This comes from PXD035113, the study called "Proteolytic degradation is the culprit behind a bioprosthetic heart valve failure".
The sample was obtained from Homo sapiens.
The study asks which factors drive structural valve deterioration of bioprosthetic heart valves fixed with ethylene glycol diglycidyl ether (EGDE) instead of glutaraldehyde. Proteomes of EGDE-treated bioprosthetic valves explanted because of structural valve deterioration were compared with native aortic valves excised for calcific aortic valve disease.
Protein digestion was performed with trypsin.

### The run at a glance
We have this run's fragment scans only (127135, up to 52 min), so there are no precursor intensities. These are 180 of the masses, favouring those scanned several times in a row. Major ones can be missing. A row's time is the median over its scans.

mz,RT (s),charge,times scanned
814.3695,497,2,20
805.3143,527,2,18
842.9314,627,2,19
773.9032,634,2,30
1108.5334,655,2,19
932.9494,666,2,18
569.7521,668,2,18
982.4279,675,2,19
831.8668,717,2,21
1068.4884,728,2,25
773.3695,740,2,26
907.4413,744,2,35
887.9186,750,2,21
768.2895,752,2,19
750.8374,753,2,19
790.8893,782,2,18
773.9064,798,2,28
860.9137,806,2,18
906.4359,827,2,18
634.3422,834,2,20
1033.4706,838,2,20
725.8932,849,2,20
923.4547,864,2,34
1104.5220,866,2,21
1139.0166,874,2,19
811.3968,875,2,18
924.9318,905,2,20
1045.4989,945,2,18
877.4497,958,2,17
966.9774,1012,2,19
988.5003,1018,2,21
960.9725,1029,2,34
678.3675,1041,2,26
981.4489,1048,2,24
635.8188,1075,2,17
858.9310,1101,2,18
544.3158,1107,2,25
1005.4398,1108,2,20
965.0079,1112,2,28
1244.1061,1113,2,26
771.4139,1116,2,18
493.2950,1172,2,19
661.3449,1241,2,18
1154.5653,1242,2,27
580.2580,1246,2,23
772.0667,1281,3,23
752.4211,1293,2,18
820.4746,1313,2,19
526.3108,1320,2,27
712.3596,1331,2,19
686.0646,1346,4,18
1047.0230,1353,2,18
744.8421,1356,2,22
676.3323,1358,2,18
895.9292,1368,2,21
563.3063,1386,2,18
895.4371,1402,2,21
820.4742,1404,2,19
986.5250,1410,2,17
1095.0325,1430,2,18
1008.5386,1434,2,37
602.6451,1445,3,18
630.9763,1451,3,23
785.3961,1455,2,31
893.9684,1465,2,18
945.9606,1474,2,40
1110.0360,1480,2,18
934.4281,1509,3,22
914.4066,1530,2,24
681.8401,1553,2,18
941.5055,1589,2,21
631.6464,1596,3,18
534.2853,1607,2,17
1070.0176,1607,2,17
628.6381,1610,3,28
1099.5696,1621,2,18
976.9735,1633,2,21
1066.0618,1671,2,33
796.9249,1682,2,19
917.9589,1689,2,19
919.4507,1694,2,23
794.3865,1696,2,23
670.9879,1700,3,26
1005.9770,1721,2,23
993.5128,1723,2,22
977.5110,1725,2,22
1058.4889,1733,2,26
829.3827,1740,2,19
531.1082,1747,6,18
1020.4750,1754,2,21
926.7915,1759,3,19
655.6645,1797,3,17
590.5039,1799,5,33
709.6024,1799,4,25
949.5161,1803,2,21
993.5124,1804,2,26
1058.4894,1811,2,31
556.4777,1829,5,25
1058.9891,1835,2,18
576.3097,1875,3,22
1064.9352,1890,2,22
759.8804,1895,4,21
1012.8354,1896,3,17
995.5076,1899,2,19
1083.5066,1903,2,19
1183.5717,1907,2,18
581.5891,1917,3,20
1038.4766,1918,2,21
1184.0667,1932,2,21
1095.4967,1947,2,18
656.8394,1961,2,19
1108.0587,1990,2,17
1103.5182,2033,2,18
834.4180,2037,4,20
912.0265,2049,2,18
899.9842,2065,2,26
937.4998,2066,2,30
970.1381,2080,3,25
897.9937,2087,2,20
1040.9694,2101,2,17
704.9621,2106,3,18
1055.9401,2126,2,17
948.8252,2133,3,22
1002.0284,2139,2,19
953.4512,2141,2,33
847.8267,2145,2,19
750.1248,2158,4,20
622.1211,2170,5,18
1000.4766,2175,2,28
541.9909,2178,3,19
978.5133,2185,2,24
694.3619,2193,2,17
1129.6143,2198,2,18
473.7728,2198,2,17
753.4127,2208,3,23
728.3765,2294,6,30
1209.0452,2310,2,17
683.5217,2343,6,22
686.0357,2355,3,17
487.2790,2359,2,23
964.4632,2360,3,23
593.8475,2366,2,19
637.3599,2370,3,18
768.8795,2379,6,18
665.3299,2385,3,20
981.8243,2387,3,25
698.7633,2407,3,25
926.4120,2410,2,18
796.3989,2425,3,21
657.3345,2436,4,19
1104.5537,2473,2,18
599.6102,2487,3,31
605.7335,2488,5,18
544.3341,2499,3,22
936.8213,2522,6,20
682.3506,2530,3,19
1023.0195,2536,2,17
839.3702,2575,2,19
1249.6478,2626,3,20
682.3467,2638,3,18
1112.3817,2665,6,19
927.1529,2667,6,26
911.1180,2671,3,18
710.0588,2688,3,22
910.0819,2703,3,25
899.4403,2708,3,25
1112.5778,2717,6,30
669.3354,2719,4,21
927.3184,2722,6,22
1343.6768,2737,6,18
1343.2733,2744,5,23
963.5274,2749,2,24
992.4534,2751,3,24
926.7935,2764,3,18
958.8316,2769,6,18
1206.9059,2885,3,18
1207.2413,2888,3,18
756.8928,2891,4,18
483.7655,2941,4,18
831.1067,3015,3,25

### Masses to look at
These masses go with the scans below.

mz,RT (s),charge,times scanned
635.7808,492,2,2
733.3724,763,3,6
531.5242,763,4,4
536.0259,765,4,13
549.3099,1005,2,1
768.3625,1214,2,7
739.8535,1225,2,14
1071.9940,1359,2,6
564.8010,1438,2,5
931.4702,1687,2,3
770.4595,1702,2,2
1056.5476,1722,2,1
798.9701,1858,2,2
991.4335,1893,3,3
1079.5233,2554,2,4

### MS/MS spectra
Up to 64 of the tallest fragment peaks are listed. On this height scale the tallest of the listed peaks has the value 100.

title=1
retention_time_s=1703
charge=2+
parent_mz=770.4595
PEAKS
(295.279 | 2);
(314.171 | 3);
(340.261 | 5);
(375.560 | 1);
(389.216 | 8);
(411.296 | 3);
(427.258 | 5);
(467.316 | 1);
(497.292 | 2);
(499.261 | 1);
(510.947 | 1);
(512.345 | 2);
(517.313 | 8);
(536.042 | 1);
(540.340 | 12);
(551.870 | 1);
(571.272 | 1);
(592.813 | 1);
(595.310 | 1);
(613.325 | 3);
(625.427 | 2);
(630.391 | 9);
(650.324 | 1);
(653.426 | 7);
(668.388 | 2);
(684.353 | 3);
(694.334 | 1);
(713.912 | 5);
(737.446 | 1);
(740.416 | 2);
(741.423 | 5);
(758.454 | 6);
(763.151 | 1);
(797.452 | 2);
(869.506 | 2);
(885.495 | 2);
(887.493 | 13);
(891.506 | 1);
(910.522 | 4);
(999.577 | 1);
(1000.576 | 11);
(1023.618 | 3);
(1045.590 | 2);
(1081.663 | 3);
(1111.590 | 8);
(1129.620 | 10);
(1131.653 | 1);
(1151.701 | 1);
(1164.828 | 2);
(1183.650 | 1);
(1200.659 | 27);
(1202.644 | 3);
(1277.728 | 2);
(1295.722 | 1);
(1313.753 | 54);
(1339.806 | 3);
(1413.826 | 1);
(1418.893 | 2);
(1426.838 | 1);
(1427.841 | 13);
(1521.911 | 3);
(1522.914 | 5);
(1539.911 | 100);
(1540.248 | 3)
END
Interpreted peaks:
1539.911: precursor
1313.753: y12
1200.659: y11
887.493: y8
540.340: b5
1000.576: y9
1129.620: y10
630.391: y6
389.216: y4
1111.590: y10-H2O
517.313: y5
653.426: b6
758.454: y7
427.258: LLAE internal
713.912: y13 2+
340.261: b3
741.423: y7-NH3
910.522: b8
411.296: b4
1023.618: b9
314.171: LAE internal
512.345: a5
625.427: a6
1426.838: y13
1295.722: y12-H2O
1151.701: b10
1183.650: y11-NH3
Best hit: ILLAELEQLKGQGK (prob. 0.99)

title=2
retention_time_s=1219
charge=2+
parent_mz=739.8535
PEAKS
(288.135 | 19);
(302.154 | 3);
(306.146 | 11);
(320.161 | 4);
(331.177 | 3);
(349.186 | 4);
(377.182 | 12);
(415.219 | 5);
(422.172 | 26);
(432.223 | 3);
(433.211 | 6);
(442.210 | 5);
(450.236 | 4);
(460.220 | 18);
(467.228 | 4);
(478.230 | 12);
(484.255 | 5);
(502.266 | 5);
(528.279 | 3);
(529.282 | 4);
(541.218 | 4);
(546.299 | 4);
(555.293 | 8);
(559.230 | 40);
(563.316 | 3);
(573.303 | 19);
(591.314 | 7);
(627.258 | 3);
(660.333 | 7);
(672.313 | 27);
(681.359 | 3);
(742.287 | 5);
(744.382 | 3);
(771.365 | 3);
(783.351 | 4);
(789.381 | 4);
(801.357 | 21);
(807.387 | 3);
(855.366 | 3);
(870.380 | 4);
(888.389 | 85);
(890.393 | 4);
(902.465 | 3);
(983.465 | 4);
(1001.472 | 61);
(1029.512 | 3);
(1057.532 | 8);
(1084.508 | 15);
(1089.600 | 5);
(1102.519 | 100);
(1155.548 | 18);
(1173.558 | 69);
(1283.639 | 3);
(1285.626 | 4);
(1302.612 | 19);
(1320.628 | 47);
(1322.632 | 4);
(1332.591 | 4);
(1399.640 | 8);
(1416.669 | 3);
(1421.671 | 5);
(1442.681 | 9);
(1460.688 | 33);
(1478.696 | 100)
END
Interpreted peaks:
1478.696: precursor
1102.519: y9
888.389: y7
1173.558: y10
1001.472: y8
1320.628: y11
559.230: y4
672.313: y5
422.172: y3
801.357: y6
573.303: b6-H2O
288.135: b3-H2O
1302.612: y11-H2O
1155.548: y10-H2O
460.220: b5-H2O
1084.508: y9-H2O
377.182: b4
478.230: b5
306.146: b3
1057.532: b10
660.333: b7-H2O
591.314: b6
1421.671: y12
783.351: y6-H2O
789.381: b8-H2O
1332.591: b12
467.228: SELH internal
541.218: y4-H2O
983.465: y8-H2O
320.161: TFA internal
870.380: y7-H2O
450.236: a5
349.186: a4
807.387: b8
902.465: b9-H2O
563.316: a6
Best hit: GTFATLSELHC(+57.02)DK (prob. 0.99)

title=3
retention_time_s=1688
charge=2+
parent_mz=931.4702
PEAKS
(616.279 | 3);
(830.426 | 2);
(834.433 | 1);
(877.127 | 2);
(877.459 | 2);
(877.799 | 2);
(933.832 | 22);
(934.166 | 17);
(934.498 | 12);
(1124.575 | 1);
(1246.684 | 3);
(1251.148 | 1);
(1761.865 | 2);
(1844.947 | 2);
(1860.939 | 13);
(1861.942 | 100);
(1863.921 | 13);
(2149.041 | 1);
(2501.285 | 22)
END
Interpreted peaks:
1861.942: precursor
616.279: b6
1246.684: y11
Best hit: VTGWGN(+0.98)LKETWTANVGK (prob. 0.45)

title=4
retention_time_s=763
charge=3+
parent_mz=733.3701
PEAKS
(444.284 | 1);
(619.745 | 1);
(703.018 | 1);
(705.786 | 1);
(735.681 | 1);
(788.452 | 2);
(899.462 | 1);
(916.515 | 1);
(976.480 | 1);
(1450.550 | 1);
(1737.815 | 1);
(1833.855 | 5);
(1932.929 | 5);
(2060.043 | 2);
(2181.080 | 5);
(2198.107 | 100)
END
Interpreted peaks:
2198.107: precursor
1932.929: b17-H2O
1833.855: b16-H2O
788.452: y8
916.515: y9
1737.815: b15-NH3
444.284: y4
Best hit: (+57.02)-HKVYAC(+57.02)EVTHQGLSSPVTK (prob. 0.10); or HKVYAC(+57.02)EVTH(+57.02)QGLSSPVTK (prob. 0.10); or H(+57.02)KVYAC(+57.02)EVTHQGLSSPVTK (prob. 0.05)

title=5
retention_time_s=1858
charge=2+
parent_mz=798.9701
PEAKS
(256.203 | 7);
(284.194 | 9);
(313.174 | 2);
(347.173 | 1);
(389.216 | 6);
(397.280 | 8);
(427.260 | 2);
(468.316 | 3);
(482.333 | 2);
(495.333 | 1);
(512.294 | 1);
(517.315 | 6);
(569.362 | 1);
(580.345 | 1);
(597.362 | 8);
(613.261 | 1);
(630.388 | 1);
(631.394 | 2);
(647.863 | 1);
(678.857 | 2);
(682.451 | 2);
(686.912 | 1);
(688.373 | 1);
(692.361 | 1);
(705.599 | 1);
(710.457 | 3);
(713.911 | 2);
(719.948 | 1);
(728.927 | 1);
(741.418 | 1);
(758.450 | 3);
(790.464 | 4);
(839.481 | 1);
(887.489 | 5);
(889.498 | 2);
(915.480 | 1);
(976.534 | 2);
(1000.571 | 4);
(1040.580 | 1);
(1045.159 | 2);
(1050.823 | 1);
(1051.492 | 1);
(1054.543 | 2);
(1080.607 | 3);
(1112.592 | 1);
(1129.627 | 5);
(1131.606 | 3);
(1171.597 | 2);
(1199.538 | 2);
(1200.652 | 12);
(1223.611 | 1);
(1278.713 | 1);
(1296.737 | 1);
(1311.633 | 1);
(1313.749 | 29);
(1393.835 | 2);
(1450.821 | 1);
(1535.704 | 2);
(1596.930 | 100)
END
Relative to scan 1, this peptide measures about 57.02 Da heavier. The peaks in common include that scan's y6, y7, y8, y9, y10, y11, y12 and y13 2+. Shifted by that mass: scan 1's b3 to 397.280, b4 to 468.316, b5 to 597.362, b6 to 710.457.
Interpreted peaks:
1596.930: precursor
1313.749: y12
1200.652: y11
284.194: b2
597.362: b5
397.280: b3
256.203: a2
389.216: y4
517.315: y5
887.489: y8
1129.627: y10
790.464: precursor-NH3 2+
1000.571: y9
758.450: y7
710.457: b6
468.316: b4
713.911: y13 2+
682.451: a6
1112.592: y10-NH3
569.362: a5
630.388: y6
1450.821: b13
741.418: y7-NH3
1296.737: y12-NH3
839.481: b7
Best hit: (+57.02)-ILLAELEQLKGQGK (prob. 0.85)

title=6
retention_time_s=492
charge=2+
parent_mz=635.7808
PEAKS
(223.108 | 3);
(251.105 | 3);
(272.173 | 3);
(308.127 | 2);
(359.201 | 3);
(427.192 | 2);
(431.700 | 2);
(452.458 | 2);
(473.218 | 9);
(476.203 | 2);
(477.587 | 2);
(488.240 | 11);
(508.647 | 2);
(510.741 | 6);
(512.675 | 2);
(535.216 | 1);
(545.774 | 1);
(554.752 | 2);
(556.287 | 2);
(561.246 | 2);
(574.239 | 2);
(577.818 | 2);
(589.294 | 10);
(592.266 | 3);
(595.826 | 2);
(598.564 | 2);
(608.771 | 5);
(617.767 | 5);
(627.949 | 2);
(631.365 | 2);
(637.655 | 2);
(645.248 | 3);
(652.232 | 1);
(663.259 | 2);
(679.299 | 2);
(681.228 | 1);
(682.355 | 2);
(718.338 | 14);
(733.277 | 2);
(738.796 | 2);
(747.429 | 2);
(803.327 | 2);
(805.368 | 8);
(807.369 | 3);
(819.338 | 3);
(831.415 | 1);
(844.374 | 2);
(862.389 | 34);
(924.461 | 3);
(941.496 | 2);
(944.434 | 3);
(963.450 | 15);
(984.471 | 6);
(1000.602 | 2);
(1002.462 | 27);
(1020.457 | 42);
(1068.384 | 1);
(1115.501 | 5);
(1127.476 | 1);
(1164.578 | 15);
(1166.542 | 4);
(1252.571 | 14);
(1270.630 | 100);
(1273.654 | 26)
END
Interpreted peaks:
1020.457: y10
862.389: y8
1002.462: y10-H2O
963.450: y9
718.338: y6
488.240: y4
589.294: y5
473.218: y9-H2O 2+
805.368: y7
510.741: y10 2+
251.105: b2
272.173: y2
223.108: a2
592.266: y11 2+
359.201: y3
844.374: y8-H2O
308.127: b3
431.700: y8 2+
535.216: b6-H2O
Best hit: SYGTGSETESPR (prob. 0.99)

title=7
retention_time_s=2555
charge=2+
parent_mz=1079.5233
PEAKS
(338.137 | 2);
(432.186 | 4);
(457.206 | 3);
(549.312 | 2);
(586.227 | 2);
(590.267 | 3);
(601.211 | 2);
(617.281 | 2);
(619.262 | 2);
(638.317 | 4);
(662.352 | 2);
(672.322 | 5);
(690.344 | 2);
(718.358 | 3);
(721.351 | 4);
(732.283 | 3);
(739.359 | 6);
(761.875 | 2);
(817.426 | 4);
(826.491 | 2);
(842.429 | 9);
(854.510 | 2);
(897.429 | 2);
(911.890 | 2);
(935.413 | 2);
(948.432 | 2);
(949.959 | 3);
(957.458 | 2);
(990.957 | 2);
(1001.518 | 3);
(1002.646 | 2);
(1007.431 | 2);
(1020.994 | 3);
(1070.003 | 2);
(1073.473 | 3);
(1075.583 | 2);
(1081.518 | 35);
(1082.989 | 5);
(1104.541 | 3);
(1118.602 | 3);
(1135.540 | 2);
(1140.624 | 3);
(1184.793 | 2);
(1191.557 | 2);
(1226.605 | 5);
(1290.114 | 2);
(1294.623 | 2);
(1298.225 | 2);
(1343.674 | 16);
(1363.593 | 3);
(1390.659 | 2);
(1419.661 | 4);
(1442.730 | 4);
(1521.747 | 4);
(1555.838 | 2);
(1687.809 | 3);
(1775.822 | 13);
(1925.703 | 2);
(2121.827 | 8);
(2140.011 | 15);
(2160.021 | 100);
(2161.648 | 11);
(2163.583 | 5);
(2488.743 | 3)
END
Interpreted peaks:
842.429: b9
739.359: y7
672.322: b7
1419.661: b14
638.317: y6
721.351: y7-H2O
957.458: b10
1191.557: b12
Best hit: TGLDSPTGIDFSDITANSFTV (prob. 0.90)

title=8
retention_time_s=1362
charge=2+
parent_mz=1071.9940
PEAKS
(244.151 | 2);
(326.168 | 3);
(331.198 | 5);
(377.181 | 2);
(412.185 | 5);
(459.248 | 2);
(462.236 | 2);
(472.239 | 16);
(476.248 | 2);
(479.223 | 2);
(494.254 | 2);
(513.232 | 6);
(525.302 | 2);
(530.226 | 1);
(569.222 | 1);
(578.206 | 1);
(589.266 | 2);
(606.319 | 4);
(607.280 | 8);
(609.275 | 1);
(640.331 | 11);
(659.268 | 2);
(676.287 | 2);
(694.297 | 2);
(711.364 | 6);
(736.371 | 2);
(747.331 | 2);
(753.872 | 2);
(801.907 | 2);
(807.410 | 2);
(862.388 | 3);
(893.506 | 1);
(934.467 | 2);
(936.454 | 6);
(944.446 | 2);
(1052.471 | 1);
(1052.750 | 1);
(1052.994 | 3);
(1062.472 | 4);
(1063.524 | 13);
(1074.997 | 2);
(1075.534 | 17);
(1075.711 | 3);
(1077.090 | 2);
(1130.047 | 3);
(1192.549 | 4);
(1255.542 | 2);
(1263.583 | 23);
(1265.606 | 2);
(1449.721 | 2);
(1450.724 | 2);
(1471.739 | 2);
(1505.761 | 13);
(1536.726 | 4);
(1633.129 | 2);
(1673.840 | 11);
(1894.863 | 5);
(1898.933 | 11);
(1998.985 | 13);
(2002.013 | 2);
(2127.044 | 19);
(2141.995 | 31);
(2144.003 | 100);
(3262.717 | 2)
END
Interpreted peaks:
1263.583: y11
1063.524: y9
607.280: b5
1894.863: y17
331.198: y3
1062.472: b10-H2O
606.319: y5
1536.726: y14
1192.549: y10
862.388: b8-H2O
459.248: y4
694.297: b6
676.287: b6-H2O
377.181: b3
589.266: b5-H2O
Best hit: TFQTESSVAEQEAEFQSPK (prob. 0.99)

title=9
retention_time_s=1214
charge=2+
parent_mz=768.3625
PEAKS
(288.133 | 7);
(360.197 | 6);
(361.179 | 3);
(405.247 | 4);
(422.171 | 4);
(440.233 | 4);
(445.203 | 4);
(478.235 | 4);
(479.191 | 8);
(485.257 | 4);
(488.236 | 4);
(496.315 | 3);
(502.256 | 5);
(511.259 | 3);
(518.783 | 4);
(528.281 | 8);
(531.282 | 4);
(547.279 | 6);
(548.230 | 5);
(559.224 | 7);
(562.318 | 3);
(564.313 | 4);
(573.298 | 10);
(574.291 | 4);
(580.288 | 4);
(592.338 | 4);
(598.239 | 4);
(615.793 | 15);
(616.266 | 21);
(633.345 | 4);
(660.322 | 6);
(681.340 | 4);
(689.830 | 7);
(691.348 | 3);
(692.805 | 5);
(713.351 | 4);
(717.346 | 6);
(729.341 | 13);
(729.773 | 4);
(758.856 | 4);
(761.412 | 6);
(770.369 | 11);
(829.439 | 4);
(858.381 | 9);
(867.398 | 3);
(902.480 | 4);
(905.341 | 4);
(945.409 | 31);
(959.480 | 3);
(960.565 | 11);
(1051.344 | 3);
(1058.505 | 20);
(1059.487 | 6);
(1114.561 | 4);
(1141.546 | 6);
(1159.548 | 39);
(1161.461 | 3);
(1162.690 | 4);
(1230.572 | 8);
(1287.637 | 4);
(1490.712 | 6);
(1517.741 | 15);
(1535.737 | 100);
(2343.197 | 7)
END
Compared with scan 2, this peptide measures about 57.02 Da heavier. Shared peaks include that scan's b5 and y3. Shifted by that mass: scan 2's b10 to 1114.561, y5 to 729.341, y6 to 858.381, y7 to 945.409, y8 to 1058.505.
Interpreted peaks:
1159.548: y9
945.409: y7
1058.505: y8
615.793: y10 2+
729.341: y5
573.298: b6-H2O
858.381: y6
1230.572: y10
288.133: b3-H2O
660.322: b7-H2O
1141.546: y9-H2O
478.235: b5
422.171: y3
598.239: y4-H2O
1114.561: b10
Best hit: GTFATLSELH(+57.02)C(+57.02)DK (prob. 0.65)

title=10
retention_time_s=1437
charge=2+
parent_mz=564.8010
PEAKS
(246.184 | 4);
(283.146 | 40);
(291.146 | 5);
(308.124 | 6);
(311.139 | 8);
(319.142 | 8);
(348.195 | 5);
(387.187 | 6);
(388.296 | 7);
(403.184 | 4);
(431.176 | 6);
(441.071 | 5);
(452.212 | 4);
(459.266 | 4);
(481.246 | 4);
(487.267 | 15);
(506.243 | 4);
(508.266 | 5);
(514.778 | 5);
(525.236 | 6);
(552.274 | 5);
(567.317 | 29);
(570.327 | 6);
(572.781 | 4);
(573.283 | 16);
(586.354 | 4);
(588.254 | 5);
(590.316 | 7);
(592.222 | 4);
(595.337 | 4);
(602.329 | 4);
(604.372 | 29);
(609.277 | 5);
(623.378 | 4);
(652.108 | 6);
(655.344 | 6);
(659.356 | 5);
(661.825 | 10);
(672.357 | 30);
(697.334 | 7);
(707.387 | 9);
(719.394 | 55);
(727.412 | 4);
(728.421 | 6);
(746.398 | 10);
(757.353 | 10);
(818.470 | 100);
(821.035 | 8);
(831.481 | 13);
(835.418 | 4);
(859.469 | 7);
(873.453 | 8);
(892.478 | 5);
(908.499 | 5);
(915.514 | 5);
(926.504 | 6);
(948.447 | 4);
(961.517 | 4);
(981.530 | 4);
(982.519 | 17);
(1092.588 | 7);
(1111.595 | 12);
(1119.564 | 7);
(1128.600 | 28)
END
Interpreted peaks:
818.470: y7
719.394: y6
283.146: a2
604.372: y5
1128.600: precursor
311.139: b2
388.296: y3
431.176: VDSE internal
525.236: b4
981.530: y8
586.354: y5-H2O
Best hit: FYVDSEKLK (prob. 0.99)

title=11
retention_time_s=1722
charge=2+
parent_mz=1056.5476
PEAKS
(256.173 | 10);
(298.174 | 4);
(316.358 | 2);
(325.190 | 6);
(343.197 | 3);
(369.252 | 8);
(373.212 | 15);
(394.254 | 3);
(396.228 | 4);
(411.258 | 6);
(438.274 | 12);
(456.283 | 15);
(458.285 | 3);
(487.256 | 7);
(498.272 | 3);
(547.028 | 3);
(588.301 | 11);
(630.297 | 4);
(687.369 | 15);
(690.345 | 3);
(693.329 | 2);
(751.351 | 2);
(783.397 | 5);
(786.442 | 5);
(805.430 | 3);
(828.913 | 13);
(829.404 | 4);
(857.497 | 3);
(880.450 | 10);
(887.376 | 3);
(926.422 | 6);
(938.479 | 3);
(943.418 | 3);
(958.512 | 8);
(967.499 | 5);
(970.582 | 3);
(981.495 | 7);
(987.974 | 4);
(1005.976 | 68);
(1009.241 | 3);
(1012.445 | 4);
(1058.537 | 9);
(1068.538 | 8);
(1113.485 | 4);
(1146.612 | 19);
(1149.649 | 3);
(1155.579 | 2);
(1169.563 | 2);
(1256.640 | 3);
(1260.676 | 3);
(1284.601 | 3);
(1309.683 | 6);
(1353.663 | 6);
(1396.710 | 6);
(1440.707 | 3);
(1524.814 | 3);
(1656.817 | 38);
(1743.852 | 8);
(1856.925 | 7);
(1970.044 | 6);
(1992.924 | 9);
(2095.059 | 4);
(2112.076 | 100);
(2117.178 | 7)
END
Interpreted peaks:
1656.817: y15
1146.612: y11
456.283: b5
373.212: y3
687.369: y6
828.913: y15 2+
438.274: b5-H2O
588.301: y5
369.252: b4
1743.852: y16
958.512: y9
1856.925: y17
487.256: y4
1970.044: y18
1396.710: y13
1309.683: y12
786.442: y7
1524.814: b15
690.345: y13-NH3 2+
Best hit: AALLSPYSYSTTAVVTNPKE (prob. 0.99)

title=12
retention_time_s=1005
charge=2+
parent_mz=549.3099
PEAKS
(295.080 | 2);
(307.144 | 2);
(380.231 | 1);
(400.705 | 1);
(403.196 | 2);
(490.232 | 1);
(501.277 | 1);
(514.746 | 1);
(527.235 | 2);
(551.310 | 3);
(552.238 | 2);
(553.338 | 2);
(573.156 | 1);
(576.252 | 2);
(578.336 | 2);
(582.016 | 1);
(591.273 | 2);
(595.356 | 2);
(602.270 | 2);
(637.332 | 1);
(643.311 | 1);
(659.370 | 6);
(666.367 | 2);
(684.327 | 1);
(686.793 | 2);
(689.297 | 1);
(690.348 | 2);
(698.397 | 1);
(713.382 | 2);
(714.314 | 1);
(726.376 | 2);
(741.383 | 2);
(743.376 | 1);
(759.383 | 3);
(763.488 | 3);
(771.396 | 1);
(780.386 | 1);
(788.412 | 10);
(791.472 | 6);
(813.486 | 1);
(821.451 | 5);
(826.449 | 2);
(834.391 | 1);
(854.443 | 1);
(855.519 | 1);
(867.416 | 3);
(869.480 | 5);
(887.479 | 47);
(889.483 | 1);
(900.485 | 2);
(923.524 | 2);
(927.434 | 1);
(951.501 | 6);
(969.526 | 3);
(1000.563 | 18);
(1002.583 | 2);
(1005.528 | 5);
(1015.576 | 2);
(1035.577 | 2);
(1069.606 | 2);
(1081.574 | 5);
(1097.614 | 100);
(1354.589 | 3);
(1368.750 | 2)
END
Interpreted peaks:
1097.614: precursor
887.479: y7
1000.563: y8
788.412: y6
659.370: y5
951.501: b8
791.472: b7
869.480: y7-H2O
763.488: a7
307.144: y2
595.356: b5
578.336: b5-NH3
771.396: y6-NH3
Best hit: PIVERPVC(+57.02)K (prob. 0.50); or PLVERPVC(+57.02)K (prob. 0.50)

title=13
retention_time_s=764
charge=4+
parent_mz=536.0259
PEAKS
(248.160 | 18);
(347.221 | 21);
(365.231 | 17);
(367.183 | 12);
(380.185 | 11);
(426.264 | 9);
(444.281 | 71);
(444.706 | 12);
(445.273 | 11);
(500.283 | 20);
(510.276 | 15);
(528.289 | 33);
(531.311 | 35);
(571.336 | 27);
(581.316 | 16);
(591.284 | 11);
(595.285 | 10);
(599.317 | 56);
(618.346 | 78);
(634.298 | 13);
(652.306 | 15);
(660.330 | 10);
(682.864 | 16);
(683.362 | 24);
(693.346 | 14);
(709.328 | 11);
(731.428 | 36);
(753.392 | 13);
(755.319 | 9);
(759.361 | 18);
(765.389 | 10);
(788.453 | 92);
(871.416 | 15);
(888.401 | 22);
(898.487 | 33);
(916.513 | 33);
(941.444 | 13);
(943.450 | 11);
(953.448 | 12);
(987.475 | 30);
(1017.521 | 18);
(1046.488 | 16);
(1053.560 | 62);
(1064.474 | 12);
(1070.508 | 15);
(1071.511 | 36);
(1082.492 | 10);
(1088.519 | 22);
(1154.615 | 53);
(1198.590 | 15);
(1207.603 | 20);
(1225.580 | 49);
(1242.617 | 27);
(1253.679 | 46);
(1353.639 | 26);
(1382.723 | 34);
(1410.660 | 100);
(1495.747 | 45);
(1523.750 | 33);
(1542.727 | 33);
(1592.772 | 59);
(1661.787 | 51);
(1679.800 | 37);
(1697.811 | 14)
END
Interpreted peaks:
1410.660: b12
788.453: y8
618.346: y6
444.281: y4
1053.560: y10
1592.772: b14-H2O
1154.615: y11
1225.580: b10
1253.679: y12
1495.747: a13
1679.800: b15-H2O
731.428: y7
531.311: y5
1382.723: y13
898.487: y9-H2O
528.289: b4
916.513: y9
1523.750: b13
987.475: b8
1353.639: b11
683.362: y13-NH3 2+
888.401: b7
1088.519: b9
347.221: b3-H2O
248.160: y2
759.361: b6
365.231: b3
682.864: y13-H2O 2+
581.316: b5-H2O
510.276: b4-H2O
1070.508: b9-H2O
1697.811: b15
444.706: b7 2+
380.185: b6 2+
426.264: y4-H2O
Best hit: HKVYAC(+57.02)EVTHQGLSSPVTK (prob. 0.99)

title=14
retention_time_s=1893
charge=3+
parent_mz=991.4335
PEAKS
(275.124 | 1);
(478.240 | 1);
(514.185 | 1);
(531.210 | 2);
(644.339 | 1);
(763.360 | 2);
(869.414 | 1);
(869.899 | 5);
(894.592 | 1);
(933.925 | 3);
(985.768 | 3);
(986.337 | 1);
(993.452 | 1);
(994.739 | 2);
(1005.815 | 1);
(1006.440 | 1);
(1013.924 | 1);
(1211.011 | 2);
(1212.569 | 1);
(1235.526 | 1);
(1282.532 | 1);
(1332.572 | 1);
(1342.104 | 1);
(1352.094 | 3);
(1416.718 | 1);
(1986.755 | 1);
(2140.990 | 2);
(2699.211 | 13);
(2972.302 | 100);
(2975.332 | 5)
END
Interpreted peaks:
2972.302: precursor
2699.211: y24
985.768: precursor-NH3 3+
933.925: y16 2+
763.360: y13 2+
531.210: b5-H2O
869.414: y15 2+
1212.569: y21 2+
1332.572: b12
1235.526: b11
1013.924: y17 2+
Best hit: LC(+57.02)MGSGLNLC(+57.02)EPN(+0.98)NKEGYYGYTGAFR (prob. 0.35)

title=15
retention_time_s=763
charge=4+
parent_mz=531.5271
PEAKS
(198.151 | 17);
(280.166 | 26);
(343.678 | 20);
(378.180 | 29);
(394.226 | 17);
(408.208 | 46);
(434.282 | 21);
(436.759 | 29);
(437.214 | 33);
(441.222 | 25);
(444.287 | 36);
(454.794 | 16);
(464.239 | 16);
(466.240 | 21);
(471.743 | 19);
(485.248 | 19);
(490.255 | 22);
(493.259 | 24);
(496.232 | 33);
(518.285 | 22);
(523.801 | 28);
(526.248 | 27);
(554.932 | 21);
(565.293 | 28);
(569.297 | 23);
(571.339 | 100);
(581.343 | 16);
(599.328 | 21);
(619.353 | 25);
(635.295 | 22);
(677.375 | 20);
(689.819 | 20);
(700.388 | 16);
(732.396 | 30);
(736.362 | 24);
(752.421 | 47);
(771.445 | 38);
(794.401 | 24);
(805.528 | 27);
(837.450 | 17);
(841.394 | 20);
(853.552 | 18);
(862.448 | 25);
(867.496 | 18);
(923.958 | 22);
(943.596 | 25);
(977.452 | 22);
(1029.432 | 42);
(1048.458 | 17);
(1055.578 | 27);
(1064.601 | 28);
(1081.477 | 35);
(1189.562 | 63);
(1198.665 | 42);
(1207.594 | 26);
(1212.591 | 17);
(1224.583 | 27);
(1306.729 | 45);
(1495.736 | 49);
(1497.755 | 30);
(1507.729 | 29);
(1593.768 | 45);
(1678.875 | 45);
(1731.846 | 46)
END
Interpreted peaks: nothing assigned
Best hit: unassigned

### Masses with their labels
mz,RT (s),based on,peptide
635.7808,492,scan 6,SYGTGSETESPR
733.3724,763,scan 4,(+57.02)-HKVYAC(+57.02)EVTHQGLSSPVTK (only a guess)
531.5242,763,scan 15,unknown
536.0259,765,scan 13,HKVYAC(+57.02)EVTHQGLSSPVTK
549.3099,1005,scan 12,PIVERPVC(+57.02)K (I or L uncertain)
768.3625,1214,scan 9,GTFATLSELH(+57.02)C(+57.02)DK (uncertain)
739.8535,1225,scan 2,GTFATLSELHC(+57.02)DK
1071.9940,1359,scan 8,TFQTESSVAEQEAEFQSPK
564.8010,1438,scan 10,FYVDSEKLK
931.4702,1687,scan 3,VTGWGN(+0.98)LKETWTANVGK (only a guess)
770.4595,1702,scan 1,ILLAELEQLKGQGK
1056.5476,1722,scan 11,AALLSPYSYSTTAVVTNPKE
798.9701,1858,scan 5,(+57.02)-ILLAELEQLKGQGK
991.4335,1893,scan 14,LC(+57.02)MGSGLNLC(+57.02)EPN(+0.98)NKEGYYGYTGAFR (only a guess)
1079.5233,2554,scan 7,TGLDSPTGIDFSDITANSFTV